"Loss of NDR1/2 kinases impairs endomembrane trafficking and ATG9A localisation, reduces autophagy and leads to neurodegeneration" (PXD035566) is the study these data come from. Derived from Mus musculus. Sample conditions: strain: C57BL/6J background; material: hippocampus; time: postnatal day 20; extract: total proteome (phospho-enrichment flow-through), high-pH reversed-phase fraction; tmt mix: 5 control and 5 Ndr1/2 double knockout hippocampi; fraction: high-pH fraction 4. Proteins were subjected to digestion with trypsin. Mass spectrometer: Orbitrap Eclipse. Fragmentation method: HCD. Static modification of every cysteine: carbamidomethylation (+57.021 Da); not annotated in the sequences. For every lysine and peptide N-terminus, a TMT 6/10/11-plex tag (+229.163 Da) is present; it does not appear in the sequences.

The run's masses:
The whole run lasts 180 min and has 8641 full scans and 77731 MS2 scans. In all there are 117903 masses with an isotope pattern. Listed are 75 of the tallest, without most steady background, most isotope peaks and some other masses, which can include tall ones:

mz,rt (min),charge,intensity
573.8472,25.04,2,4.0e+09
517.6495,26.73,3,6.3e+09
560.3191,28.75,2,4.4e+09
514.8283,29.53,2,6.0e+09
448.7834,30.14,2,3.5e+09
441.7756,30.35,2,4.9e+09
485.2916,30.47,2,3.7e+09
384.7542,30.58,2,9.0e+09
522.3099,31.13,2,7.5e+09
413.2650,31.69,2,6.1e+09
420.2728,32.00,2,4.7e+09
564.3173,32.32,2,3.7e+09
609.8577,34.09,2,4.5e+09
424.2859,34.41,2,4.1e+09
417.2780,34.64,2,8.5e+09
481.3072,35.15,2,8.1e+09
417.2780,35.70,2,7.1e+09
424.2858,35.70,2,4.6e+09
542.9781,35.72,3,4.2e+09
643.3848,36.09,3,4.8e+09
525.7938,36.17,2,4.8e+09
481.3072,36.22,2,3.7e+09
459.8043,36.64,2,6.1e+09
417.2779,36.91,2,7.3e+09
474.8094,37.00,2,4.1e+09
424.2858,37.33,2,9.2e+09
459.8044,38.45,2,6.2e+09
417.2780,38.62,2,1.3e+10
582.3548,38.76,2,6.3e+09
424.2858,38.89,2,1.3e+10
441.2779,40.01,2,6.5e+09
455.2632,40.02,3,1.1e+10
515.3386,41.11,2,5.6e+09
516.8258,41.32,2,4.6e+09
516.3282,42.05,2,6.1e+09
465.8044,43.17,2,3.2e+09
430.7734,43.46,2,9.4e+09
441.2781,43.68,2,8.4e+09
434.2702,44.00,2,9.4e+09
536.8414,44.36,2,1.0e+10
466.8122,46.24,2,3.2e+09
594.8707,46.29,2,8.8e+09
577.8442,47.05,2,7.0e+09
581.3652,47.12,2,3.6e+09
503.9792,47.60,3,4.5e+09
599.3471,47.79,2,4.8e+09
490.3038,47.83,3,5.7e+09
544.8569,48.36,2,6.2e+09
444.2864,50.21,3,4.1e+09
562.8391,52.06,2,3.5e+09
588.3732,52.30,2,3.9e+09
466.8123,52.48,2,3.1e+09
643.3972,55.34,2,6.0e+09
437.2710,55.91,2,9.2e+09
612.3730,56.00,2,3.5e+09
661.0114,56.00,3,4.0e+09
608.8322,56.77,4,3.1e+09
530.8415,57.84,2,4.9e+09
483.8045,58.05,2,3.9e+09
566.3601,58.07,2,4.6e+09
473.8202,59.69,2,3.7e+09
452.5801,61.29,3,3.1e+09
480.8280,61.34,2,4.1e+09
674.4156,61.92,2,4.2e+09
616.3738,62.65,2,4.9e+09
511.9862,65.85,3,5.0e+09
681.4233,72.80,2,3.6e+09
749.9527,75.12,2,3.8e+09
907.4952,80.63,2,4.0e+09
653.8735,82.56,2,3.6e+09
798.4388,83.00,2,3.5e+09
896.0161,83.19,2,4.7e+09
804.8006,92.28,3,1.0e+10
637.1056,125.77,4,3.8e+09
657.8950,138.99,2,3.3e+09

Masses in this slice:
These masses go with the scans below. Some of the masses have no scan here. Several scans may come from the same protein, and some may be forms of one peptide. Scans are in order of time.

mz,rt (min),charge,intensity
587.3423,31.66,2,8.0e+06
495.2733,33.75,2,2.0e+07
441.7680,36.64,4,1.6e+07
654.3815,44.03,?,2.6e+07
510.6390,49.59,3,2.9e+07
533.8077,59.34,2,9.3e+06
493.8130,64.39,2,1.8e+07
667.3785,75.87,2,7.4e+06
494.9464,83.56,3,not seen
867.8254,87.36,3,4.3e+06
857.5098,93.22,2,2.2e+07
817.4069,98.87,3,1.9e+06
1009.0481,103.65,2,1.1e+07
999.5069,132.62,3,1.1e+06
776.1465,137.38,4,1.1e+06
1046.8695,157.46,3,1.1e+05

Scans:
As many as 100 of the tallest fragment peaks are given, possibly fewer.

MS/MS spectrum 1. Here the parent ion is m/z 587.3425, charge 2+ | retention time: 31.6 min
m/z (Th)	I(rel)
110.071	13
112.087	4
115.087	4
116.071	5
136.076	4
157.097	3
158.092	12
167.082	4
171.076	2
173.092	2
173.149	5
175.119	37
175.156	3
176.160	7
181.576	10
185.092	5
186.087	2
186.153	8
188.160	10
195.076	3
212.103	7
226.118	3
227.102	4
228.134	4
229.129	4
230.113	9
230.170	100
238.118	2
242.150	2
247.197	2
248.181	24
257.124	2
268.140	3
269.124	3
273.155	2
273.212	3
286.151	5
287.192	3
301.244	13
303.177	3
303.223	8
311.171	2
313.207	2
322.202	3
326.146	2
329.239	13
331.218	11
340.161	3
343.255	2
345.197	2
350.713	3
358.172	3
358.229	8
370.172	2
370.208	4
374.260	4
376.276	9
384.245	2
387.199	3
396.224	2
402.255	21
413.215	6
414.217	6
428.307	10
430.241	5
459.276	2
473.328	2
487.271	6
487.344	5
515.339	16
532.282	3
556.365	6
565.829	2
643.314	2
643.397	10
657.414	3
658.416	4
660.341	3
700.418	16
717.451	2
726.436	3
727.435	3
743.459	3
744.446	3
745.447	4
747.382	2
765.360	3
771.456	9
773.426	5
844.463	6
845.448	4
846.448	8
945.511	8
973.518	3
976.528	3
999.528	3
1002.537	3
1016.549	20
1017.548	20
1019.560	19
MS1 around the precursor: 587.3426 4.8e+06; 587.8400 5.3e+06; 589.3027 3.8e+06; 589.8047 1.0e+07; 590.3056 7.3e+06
Annotated peaks:
230.170	tag ion
175.119	y1
329.239	b1
301.244	a1
158.092	y1-NH3
428.307	b2
556.365	b3
413.215	y4-NH3
430.241	y4
229.129	y2-NH3
112.087	imm. R-NH3
845.448	y8
657.414	b4
744.446	b5
726.436	b5-H2O
Assignment: VVQTSPSAR
Reliability: high

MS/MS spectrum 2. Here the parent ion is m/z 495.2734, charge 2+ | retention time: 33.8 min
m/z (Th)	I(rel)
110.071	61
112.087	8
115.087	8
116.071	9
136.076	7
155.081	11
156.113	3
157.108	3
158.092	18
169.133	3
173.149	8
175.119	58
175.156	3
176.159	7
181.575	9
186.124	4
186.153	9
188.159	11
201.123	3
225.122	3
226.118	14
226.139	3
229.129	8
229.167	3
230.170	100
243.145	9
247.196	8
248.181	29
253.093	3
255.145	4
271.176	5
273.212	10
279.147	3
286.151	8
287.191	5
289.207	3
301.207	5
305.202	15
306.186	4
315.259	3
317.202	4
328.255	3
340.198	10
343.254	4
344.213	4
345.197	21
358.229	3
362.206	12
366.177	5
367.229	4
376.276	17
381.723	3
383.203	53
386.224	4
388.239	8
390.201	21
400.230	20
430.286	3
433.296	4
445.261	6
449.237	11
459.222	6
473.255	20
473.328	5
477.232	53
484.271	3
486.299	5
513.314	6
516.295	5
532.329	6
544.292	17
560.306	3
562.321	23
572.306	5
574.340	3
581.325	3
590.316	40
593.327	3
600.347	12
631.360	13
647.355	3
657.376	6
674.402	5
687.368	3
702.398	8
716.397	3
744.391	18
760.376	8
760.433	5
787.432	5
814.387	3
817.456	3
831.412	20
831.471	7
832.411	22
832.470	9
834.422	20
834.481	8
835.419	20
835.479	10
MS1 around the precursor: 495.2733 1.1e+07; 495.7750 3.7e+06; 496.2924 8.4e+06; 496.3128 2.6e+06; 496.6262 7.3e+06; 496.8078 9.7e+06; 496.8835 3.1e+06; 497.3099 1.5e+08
Annotated peaks:
230.170	tag ion
175.119	y1
383.203	y4-NH3
477.232	b2
590.316	b3
562.321	a3
390.201	b1
400.230	y4
158.092	y1-NH3
744.391	b5
226.118	internal-PGA
362.206	a1
600.347	y6
449.237	a2
112.087	imm. R-NH3
286.151	y3-NH3
229.129	y2-NH3
513.314	y5
459.222	b2-H2O
572.306	b3-H2O
157.108	y1-H2O
687.368	b4
716.397	a5
Assignment: CSLPGAR
Reliability: high

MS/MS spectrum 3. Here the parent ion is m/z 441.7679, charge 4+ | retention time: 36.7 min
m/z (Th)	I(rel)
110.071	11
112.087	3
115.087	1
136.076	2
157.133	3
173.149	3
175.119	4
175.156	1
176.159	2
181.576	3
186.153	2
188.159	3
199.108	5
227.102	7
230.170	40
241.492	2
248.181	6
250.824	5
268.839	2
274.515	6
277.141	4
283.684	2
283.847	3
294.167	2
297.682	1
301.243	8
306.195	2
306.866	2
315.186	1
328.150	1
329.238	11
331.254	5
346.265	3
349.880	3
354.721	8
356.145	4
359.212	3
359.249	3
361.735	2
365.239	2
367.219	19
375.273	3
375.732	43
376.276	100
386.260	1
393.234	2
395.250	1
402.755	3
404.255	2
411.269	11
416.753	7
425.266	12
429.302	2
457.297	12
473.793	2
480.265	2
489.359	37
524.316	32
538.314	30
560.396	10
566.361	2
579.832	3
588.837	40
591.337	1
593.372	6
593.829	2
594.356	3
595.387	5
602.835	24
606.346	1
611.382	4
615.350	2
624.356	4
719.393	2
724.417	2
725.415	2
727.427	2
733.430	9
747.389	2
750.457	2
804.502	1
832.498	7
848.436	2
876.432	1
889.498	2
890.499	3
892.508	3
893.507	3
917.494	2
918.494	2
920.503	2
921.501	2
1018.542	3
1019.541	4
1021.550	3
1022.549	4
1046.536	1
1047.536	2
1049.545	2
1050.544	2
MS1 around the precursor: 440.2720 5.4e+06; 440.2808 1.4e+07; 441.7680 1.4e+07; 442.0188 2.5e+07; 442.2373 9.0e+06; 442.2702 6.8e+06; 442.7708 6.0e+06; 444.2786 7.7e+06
Annotated peaks:
376.276	y1
375.732	b4^2+
230.170	tag ion
489.359	y2
538.314	b7^2+
602.835	b8^2+
367.219	b4-NH3^2+
425.266	b5^2+
457.297	b2
110.071	imm. H
329.238	b1
560.396	y3
733.430	b4-NH3
301.243	a1
227.102	internal-PE
416.753	b5-NH3^2+
832.498	b5-NH3
250.824	b4^3+
199.108	internal-PE-CO
356.145	internal-PEE
594.356	b3
359.212	b7^3+
359.249	y1-NH3
112.087	imm. R-NH3
283.847	b5^3+
473.793	b6^2+
393.234	internal-HRV
566.361	a3
750.457	b4
593.829	b8-H2O^2+
429.302	a2
294.167	internal-HR
297.682	b3^2+
Assignment: VQHRVPEEALK
Reliability: high

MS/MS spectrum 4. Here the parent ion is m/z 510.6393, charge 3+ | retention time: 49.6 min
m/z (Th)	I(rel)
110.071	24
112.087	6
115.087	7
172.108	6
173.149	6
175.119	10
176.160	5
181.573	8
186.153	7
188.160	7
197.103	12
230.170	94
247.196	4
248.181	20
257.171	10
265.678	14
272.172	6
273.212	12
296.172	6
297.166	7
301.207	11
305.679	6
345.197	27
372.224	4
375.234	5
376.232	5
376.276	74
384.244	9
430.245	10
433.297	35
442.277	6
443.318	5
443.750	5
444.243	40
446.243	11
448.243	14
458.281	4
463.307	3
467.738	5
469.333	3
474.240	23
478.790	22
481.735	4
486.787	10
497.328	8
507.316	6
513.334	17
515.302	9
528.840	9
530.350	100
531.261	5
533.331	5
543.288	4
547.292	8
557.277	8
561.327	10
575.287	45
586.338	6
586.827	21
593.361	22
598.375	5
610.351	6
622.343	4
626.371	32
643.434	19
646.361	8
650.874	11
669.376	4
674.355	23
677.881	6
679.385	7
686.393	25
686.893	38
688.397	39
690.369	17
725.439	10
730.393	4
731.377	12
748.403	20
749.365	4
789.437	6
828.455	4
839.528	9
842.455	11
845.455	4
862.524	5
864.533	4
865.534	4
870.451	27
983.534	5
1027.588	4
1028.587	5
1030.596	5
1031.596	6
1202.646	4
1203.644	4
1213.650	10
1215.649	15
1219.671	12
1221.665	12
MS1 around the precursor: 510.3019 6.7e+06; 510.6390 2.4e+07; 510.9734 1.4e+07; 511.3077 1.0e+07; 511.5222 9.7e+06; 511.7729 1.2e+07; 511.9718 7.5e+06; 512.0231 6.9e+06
Annotated peaks:
530.350	y3
230.170	tag ion
376.276	y1
575.287	b3
444.243	b6^2+
433.297	y2
345.197	b1
870.451	b6-NH3
474.240	b2
674.355	b4
593.361	y9^2+
643.434	y4
265.678	y3^2+
731.377	b5
446.243	a2
528.840	y8^2+
839.528	y6-NH3
547.292	a3
557.277	b3-H2O
646.361	a4
112.087	imm. R-NH3
983.534	b7-NH3
Assignment: DETVGRLPGK
Reliability: high

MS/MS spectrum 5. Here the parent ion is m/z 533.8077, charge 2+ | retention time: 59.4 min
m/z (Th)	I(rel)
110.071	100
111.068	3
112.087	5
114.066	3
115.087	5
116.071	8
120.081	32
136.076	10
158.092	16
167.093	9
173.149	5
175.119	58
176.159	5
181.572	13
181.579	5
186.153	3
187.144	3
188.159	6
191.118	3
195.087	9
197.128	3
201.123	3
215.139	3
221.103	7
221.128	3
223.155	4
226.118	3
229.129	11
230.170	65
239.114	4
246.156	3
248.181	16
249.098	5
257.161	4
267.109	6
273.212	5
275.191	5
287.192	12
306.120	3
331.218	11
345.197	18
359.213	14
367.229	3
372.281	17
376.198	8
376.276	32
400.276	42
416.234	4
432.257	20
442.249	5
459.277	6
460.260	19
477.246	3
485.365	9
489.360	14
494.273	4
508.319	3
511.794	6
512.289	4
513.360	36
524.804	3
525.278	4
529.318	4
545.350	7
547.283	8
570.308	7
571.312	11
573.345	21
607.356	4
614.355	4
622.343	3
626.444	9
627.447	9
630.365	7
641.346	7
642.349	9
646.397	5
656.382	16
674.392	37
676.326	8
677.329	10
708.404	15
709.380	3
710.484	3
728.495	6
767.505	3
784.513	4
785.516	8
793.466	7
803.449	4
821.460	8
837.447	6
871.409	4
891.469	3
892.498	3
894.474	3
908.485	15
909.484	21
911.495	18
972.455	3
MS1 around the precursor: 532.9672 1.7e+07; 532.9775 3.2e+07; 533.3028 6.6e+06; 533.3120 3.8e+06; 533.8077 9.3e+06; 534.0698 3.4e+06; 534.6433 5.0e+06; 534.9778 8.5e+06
Annotated peaks:
230.170	tag ion
175.119	y1
674.392	b4
120.081	imm. F
573.345	b3
460.260	b2
158.092	y1-NH3
656.382	b4-H2O
708.404	y6
359.213	b1
331.218	a1
229.129	y2-NH3
376.198	y3-NH3
821.460	b5
793.466	a5
545.350	a3
112.087	imm. R-NH3
442.249	b2-H2O
646.397	a4
803.449	b5-H2O
494.273	y4
607.356	y5
477.246	y4-NH3
246.156	y2
524.804	p-H2O^2+
892.498	b6
Assignment: ETLTFAR
Reliability: high

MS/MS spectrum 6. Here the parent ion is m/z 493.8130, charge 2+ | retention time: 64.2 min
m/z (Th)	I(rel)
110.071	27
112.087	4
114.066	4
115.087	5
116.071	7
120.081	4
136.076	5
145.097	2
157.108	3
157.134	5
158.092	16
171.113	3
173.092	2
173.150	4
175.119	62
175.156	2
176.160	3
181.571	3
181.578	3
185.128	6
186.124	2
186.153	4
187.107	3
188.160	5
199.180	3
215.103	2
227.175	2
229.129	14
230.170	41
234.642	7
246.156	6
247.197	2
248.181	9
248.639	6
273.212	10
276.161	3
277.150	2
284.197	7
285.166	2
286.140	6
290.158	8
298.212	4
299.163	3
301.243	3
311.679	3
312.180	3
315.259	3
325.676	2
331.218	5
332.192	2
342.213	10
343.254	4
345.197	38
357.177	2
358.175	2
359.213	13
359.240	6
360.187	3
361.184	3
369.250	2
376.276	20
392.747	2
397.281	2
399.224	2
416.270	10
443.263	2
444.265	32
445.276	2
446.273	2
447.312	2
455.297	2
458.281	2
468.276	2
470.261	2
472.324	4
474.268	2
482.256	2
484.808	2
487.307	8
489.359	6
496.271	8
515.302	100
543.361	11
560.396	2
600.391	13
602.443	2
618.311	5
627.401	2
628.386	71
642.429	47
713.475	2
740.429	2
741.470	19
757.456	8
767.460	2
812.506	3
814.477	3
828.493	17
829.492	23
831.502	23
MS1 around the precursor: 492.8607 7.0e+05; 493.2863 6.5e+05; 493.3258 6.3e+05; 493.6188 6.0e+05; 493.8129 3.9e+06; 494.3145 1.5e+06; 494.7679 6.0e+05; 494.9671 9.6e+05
Annotated peaks:
515.302	b3
628.386	b4
175.119	y1
642.429	y6
230.170	tag ion
345.197	b1
444.265	b2
741.470	b5
158.092	y1-NH3
229.129	y2-NH3
600.391	a4
543.361	y5
416.270	a2
342.213	y3-NH3
487.307	a3
284.197	internal-VAI
246.156	y2
185.128	internal-AI
359.240	y3
157.134	internal-AI-CO
112.087	imm. R-NH3
472.324	y4
298.212	internal-AIL
171.113	internal-VA
199.180	internal-IL-CO
812.506	b6
157.108	y1-H2O
455.297	y4-NH3
227.175	internal-IL
713.475	a5
397.281	internal-VAIL
484.808	p-H2O^2+
369.250	internal-AILA
Assignment: DVAILAR
Reliability: high

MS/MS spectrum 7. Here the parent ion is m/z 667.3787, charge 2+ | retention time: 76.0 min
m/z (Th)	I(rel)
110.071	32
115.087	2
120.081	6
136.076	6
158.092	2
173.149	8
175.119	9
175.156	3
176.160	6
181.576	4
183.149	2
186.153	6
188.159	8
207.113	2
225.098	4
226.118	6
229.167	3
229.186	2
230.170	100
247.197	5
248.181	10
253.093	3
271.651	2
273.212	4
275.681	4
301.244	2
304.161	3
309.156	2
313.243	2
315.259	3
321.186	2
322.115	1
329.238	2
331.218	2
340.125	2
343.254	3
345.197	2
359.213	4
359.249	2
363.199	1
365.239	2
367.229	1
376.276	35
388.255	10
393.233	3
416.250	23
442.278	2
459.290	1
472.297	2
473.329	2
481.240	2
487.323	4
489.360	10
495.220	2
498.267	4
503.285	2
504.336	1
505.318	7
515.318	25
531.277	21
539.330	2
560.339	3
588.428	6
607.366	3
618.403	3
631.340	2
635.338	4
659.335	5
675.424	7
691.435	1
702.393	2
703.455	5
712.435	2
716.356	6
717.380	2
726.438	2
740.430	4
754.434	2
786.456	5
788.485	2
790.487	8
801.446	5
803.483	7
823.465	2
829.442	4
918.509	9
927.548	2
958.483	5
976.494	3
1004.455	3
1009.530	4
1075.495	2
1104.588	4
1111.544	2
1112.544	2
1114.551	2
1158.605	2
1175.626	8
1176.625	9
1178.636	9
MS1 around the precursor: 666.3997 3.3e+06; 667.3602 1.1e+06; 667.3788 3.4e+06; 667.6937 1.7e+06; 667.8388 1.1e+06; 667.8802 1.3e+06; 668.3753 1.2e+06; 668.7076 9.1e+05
Annotated peaks:
230.170	tag ion
376.276	y1
416.250	b1
531.277	b2
388.255	a1
918.509	y6
675.424	y4
803.483	y5
505.318	y2
716.356	b4
958.483	b6
786.456	y5-NH3
659.335	b3
801.446	a5
829.442	b5
618.403	y3
631.340	a3
359.249	y1-NH3
503.285	a2
Assignment: WDQGLEK
Reliability: medium

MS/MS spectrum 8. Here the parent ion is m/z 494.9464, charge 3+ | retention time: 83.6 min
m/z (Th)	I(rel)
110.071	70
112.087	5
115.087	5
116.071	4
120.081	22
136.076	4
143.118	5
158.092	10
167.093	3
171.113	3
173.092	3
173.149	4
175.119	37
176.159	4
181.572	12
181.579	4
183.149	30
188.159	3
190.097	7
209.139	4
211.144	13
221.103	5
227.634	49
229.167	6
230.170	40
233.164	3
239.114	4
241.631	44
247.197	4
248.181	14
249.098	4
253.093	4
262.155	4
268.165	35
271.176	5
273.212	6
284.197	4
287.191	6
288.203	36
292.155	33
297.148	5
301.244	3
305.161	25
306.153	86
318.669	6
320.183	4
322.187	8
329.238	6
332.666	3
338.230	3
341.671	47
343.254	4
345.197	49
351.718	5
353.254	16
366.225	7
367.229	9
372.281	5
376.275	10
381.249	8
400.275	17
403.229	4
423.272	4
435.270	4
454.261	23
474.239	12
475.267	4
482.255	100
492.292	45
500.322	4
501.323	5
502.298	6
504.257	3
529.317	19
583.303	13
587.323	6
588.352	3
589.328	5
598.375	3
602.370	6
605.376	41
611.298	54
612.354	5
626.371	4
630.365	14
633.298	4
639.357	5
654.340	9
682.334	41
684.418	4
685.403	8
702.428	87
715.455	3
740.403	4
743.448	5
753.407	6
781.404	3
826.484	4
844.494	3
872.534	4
Annotated peaks:
482.255	b2
702.428	y6
306.153	b3^2+
110.071	imm. H
611.298	b3
345.197	b1
341.671	b4^2+
492.292	y4
241.631	b2^2+
605.376	y5
682.334	b4
230.170	tag ion
175.119	y1
268.165	internal-AVP
183.149	internal-PL-CO
305.161	y2-NH3
454.261	a2
120.081	imm. F
211.144	internal-PL
583.303	a3
158.092	y1-NH3
654.340	a4
322.187	y2
685.403	y6-NH3
381.249	internal-AVPL
753.407	a5
112.087	imm. R-NH3
143.118	internal-AV-CO
297.148	b3-H2O^2+
351.718	y6^2+
284.197	internal-LGI
872.534	y8
435.270	y3
475.267	y4-NH3
332.666	b4-H2O^2+
588.352	y5-NH3
781.404	b5
171.113	internal-AV
Assignment: DHEAVPLGIFR
Reliability: high

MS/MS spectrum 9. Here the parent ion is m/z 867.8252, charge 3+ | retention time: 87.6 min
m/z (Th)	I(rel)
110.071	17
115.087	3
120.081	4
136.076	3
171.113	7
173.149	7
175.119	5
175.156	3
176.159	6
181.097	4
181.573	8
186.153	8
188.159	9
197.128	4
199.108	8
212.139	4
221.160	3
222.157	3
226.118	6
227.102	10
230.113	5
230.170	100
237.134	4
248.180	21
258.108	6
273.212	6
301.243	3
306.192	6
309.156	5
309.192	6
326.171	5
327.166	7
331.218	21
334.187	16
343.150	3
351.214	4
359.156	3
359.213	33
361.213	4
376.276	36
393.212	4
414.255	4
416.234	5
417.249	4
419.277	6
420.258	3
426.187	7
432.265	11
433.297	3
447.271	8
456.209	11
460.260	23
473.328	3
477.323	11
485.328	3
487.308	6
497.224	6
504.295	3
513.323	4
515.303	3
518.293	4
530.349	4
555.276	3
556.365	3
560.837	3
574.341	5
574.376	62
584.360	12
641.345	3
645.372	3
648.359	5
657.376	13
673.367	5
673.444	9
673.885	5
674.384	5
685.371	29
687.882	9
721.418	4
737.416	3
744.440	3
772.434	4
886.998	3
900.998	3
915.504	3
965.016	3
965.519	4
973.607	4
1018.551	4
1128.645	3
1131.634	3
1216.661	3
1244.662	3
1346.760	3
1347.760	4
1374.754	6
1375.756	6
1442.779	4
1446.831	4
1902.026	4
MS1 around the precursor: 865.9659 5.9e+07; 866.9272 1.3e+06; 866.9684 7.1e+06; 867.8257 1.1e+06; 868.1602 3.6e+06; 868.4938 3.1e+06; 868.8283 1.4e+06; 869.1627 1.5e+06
Annotated peaks:
230.170	tag ion
574.376	y3
376.276	y1
359.213	b1
685.371	b4
460.260	b2
331.218	a1
657.376	a4
432.265	a2
456.209	internal-PTQE
477.323	y2
687.882	b10^2+
673.444	y4
327.166	internal-TPQ
1375.756	b10 isotope
1374.754	b10
309.156	internal-TPQ-H2O
326.171	internal-PEV
965.519	b15^2+ isotope
1018.551	b7-NH3
518.293	b7^2+
351.214	internal-PPR
1347.760	a10 isotope
737.416	b11^2+
1346.760	a10
1131.634	b8-NH3
359.156	internal-TQE
555.276	internal-PTQEV
1128.645	y8
556.365	y3-H2O
965.016	b15^2+
Assignment: ETPQPPRLPEVPTQEVPTK
Reliability: high

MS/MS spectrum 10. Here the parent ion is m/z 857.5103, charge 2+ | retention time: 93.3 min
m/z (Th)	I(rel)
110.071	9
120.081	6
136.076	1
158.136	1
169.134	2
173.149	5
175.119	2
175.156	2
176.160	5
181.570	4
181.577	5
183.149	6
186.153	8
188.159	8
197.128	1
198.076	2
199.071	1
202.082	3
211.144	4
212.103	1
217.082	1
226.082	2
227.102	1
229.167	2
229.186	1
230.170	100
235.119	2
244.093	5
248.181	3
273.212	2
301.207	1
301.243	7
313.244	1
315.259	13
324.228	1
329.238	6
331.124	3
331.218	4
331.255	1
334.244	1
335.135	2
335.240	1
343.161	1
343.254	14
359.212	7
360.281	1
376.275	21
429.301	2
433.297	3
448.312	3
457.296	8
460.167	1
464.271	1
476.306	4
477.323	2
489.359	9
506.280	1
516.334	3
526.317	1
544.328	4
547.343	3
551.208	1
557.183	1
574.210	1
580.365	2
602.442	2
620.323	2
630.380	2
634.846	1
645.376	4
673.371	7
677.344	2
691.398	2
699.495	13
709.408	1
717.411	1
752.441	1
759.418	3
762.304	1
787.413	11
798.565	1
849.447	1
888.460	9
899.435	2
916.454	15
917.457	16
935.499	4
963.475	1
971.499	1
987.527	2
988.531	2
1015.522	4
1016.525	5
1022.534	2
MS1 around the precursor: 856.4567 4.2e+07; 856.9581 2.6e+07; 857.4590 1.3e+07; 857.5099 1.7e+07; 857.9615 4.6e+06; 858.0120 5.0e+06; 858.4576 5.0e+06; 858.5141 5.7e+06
Annotated peaks:
230.170	tag ion
376.275	y1
917.457	b6 isotope
916.454	b6
343.254	b1
315.259	a1
699.495	y4
787.413	b5
489.359	y2
888.460	a6
457.296	b2
673.371	b4
645.376	a4
544.328	b3
1015.522	b7
516.334	a3
759.418	a5
331.124	internal-NSE
602.442	y3
899.435	b6-NH3
429.301	a2
987.527	a7
798.565	y5
324.228	internal-PIL
460.167	internal-SENE
343.161	internal-NEV
526.317	b3-H2O
Assignment: INSENEVPILK
Reliability: high
Probable co-eluting peptide: VFAM[+15.9949]SPEEFGK/2 at m/z 858.46, with y2 433.297, b2 476.306, b3 547.343, y3 580.365, y4 709.408, y6 935.499, y7 1022.534

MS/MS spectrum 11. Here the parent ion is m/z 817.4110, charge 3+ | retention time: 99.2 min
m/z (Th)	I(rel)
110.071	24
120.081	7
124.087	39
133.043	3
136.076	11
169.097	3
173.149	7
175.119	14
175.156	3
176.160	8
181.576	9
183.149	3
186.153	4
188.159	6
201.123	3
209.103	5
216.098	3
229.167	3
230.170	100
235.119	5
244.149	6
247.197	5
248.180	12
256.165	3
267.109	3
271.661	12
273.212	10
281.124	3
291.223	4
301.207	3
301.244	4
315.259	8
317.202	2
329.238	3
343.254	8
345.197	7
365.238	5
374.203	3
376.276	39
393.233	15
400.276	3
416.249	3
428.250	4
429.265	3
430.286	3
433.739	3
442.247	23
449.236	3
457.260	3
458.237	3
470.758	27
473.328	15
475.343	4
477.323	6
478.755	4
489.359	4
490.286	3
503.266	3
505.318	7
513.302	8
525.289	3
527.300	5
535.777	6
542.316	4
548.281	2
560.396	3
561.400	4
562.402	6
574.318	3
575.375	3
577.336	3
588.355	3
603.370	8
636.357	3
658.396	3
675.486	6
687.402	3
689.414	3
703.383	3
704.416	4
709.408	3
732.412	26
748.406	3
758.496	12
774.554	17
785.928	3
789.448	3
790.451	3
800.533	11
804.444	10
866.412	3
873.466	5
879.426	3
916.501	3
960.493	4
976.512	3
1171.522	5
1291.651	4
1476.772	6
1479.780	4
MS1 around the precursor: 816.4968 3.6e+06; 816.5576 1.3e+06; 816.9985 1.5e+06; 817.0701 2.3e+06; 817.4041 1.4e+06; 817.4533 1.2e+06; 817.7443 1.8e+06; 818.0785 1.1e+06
Annotated peaks:
230.170	tag ion
175.119	y1
271.661	y5^2+
136.076	imm. Y
873.466	b6
542.316	y5
960.493	b7
866.412	y8-NH3
687.402	b4
574.318	b3
416.249	b1
525.289	y5-NH3
Assignment: WASLADSYSDAGLPEDGPGRR as its M+1 isotope
Reliability: low

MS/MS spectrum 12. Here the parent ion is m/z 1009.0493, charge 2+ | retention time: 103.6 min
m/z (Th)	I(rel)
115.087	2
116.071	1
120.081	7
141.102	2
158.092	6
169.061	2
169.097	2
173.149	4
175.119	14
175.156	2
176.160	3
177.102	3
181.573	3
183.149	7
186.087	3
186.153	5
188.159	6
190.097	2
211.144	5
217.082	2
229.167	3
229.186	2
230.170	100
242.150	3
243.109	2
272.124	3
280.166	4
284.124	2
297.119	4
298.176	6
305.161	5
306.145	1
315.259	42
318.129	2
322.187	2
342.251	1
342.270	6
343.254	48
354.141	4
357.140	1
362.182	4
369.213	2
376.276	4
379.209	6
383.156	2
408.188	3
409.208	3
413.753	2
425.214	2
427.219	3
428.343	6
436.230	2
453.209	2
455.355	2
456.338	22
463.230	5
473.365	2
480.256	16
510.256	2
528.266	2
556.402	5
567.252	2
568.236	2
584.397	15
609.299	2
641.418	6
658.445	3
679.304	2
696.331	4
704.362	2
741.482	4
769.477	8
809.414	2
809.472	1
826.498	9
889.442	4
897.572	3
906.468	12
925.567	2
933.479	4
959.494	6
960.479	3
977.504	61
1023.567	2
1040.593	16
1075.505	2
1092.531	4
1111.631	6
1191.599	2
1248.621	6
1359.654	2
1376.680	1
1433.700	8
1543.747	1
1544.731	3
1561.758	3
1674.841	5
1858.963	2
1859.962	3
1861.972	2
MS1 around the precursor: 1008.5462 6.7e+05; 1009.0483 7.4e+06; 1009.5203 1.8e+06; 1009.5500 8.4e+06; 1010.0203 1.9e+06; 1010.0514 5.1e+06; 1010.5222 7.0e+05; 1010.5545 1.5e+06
Annotated peaks:
230.170	tag ion
977.504	y9
343.254	b1
315.259	a1
456.338	b2
480.256	y4
1040.593	b8
584.397	b3
175.119	y1
906.468	y8
826.498	b6
769.477	b5
1433.700	y14
120.081	imm. F
183.149	internal-PL-CO
1111.631	b9
641.418	b4
959.494	y9-H2O
298.176	internal-PLS
428.343	a2
158.092	y1-NH3
1248.621	y12
379.209	y3
211.144	internal-PL
463.230	y4-NH3
1674.841	y16
305.161	y2-NH3
556.402	a3
1092.531	y10
741.482	a5
280.166	internal-PLS-H2O
696.331	y6
362.182	y3-NH3
889.442	y8-NH3
186.087	internal-QG
960.479	y9-NH3
427.219	internal-PLSE
1544.731	y15-NH3
1561.758	y15
242.150	internal-IQ
897.572	a7
272.124	internal-GVD
1023.567	b8-NH3
609.299	y5
925.567	b7
217.082	internal-SE
1075.505	y10-NH3
322.187	y2
169.097	internal-AP
369.213	internal-APLS
141.102	internal-AP-CO
679.304	y6-NH3
809.414	y7
243.109	internal-GQG
318.129	internal-SET
1359.654	y13-NH3
1191.599	y11
528.266	internal-PLSET
284.124	internal-DAP
1543.747	y15-H2O
306.145	internal-TGF
1376.680	y13
809.472	b6-NH3
Assignment: IIQGQGVDAPLSETGFR
Reliability: high

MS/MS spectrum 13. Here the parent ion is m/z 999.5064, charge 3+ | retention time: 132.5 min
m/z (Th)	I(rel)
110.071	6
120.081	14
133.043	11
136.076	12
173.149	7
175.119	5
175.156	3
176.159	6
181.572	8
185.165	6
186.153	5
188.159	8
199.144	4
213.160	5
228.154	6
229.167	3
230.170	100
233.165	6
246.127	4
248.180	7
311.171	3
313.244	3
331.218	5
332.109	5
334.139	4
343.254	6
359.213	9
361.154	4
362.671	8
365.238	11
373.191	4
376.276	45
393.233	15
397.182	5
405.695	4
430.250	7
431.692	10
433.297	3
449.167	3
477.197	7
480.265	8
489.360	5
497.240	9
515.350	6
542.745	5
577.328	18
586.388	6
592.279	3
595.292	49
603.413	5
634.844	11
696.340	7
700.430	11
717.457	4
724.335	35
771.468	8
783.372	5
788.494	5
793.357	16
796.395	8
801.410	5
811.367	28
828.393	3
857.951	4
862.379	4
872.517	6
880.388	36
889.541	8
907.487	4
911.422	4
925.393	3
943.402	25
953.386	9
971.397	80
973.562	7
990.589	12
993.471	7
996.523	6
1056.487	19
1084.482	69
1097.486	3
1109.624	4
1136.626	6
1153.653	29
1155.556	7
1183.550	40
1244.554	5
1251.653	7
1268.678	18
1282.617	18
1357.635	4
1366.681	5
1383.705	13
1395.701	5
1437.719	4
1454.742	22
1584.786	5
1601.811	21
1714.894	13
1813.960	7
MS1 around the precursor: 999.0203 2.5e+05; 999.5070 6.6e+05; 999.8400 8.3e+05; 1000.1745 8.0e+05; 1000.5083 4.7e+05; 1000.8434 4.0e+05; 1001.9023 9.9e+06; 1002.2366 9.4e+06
Annotated peaks:
230.170	tag ion
971.397	b6
1084.482	b7
595.292	b3
376.276	y1
1183.550	b8
724.335	b4
1153.653	y8
811.367	b5
943.402	a6
1454.742	y11
1601.811	y12
1056.487	a7
1268.678	y9
1282.617	b9
577.328	y8^2+
793.357	b5-H2O
393.233	b1
120.081	imm. F
1714.894	y13
1383.705	y10
136.076	imm. Y
990.589	y7
365.238	a1
700.430	y4-NH3
133.043	imm. C(cam)
634.844	y9^2+
953.386	b6-H2O
480.265	b2
771.468	y5-NH3
889.541	y6
1813.960	y14
973.562	y7-NH3
1251.653	y9-NH3
696.340	a4
1155.556	a8
185.165	internal-LV-CO
1136.626	y8-NH3
872.517	y6-NH3
586.388	y3-NH3
515.350	y2-NH3
783.372	a5
1584.786	y12-NH3
788.494	y5
332.109	internal-SDE
213.160	internal-LV
603.413	y3
801.410	y12^2+
1366.681	y10-NH3
1395.701	b10
857.951	y13^2+
717.457	y4
361.154	internal-SCL
1437.719	y11-NH3
373.191	internal-CLV
199.144	internal-VV
907.487	y14^2+
334.139	internal-FAD
449.167	internal-FADD
Assignment: YSDESCLVVLFADDYTTANARK
Reliability: high

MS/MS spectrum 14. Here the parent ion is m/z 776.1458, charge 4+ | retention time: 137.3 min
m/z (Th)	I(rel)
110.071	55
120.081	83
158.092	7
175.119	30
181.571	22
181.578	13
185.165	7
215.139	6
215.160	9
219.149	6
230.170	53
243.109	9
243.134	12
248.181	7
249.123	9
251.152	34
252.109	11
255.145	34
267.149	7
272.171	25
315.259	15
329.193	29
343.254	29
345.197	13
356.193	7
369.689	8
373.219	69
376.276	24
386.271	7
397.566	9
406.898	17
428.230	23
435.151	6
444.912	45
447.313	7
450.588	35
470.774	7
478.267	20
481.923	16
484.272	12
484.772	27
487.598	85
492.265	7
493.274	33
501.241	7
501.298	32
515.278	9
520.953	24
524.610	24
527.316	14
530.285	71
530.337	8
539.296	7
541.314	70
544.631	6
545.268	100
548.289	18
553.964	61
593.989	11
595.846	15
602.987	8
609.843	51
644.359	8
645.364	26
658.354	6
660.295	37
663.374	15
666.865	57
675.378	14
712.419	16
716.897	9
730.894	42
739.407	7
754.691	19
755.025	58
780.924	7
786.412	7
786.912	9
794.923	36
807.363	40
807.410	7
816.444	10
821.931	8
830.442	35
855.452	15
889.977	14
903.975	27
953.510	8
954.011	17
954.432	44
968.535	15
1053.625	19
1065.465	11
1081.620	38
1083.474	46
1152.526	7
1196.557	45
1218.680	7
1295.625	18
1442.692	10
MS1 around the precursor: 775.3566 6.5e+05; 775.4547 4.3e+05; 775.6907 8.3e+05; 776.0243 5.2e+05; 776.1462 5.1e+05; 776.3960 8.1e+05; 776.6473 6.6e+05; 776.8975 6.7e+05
Annotated peaks:
545.268	y5
487.598	b10^3+
120.081	imm. F
530.285	b11^3+
541.314	b7^2+
373.219	y3
553.964	b12^3+
666.865	b9^2+
110.071	imm. H
230.170	tag ion
609.843	b8^2+
1083.474	y9
444.912	b9^3+
1196.557	y10
954.432	y8
730.894	b10^2+
807.363	y7
1081.620	b7
660.295	y6
794.923	b11^2+
830.442	b12^2+
251.152	b2^2+
255.145	y2-NH3
493.274	internal-ELLH
501.298	b2
175.119	y1
903.975	b13^2+
484.772	b6^2+
272.171	y2
428.230	b5^2+
1053.625	a7
1295.625	y11
406.898	b8^3+
954.011	b14^2+ isotope
855.452	b5
968.535	b6
243.134	internal-EL
484.272	b2-NH3
1065.465	y9-H2O
252.109	internal-HN
1442.692	y12
786.912	b11-NH3^2+ isotope
243.109	internal-NQ
602.987	b13^3+
953.510	b14^2+
821.931	b12-NH3^2+
386.271	b1
786.412	b11-NH3^2+
356.193	y3-NH3
1218.680	b8
158.092	y1-NH3
658.354	b9-NH3^2+
435.151	internal-FDGD
215.139	internal-EL-CO
Assignment: RDPQELLHNQQAFVIEFFDGDTPR
Reliability: high

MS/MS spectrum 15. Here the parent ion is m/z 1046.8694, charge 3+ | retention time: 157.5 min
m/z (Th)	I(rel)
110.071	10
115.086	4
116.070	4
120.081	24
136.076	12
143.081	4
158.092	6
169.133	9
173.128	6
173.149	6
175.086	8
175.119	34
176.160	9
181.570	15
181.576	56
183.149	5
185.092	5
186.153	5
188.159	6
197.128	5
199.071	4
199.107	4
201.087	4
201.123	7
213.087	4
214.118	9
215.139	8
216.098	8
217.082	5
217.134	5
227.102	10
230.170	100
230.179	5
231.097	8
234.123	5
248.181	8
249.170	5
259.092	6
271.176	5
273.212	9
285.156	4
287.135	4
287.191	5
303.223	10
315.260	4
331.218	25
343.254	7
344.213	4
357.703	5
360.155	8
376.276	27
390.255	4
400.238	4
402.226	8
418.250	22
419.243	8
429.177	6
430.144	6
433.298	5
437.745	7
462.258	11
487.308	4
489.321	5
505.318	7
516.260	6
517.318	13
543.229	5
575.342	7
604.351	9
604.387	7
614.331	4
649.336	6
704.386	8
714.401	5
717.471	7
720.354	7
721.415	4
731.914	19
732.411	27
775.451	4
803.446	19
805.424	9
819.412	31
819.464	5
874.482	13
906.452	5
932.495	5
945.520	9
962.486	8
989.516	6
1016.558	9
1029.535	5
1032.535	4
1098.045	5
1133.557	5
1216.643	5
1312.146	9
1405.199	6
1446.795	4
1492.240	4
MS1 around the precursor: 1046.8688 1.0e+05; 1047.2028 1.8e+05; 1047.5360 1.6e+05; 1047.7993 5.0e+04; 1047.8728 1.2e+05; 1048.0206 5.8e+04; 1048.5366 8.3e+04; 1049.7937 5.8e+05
Annotated peaks:
230.170	tag ion
175.119	y1
732.411	b5
331.218	b1
120.081	imm. F
418.250	b2
731.914	y12^2+
803.446	b6
517.318	b3
874.482	b7
303.223	a1
604.351	b4
945.520	b8
805.424	y7
1016.558	b9
214.118	internal-AAA
419.243	y3
158.092	y1-NH3
649.336	y5
271.176	y2-NH3
714.401	b5-H2O
1216.643	b11
1029.535	y9-NH3
489.321	a3
287.135	internal-SQA
285.156	internal-AAAA
775.451	a6
390.255	a2
400.238	b2-H2O
Assignment: TSVSQAAAAAESEEDFLRQLGVTEMLR
Reliability: high

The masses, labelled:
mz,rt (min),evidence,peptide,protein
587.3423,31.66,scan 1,VVQTSPSAR,Cep170b
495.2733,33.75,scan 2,CSLPGAR,Tigar
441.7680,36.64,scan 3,VQHRVPEEALK,Cep170b
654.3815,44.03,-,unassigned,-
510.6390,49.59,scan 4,DETVGRLPGK,Rp2
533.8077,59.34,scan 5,ETLTFAR,Cep170b
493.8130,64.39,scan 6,DVAILAR,Cep170b
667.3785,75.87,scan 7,WDQGLEK (uncertain),-
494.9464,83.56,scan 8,DHEAVPLGIFR,Tpgs1
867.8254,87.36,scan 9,ETPQPPRLPEVPTQEVPTK,Cep170b
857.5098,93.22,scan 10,INSENEVPILK,Cep170b
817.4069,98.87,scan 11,WASLADSYSDAGLPEDGPGRR as its M+1 isotope (uncertain),"Cep170b, if the peptide is right"
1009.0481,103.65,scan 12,IIQGQGVDAPLSETGFR,Tigar
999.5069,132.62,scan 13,YSDESCLVVLFADDYTTANARK,Rp2
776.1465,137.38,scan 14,RDPQELLHNQQAFVIEFFDGDTPR,Cep170b
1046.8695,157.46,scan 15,TSVSQAAAAAESEEDFLRQLGVTEMLR,Tpgs1

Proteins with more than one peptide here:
- Scans 1, 3, 5, 6, 9, 10 and 14: 7 peptides of Centrosomal protein of 170 kDa protein B (Cep170b, Q80U49). These scans cover residues 101-111, 232-250, 392-415, 815-823, 853-859, 1321-1327 and 1461-1471 of its 1574 residues. Scan 11 may belong here too.
- Scans 2 and 12: 2 peptides of Fructose-2,6-bisphosphatase TIGAR (Tigar, Q8BZA9). These scans cover residues 21-37 and 215-221 of its 269 residues.
- Scans 4 and 13: 2 peptides of Protein XRP2 (Rp2, Q9EPK2). These scans cover residues 44-53 and 228-249 of its 347 residues.
- Scans 8 and 15: 2 peptides of Tubulin polyglutamylase complex subunit 1 (Tpgs1, Q99MS8). These scans cover residues 35-61 and 184-194 of its 303 residues.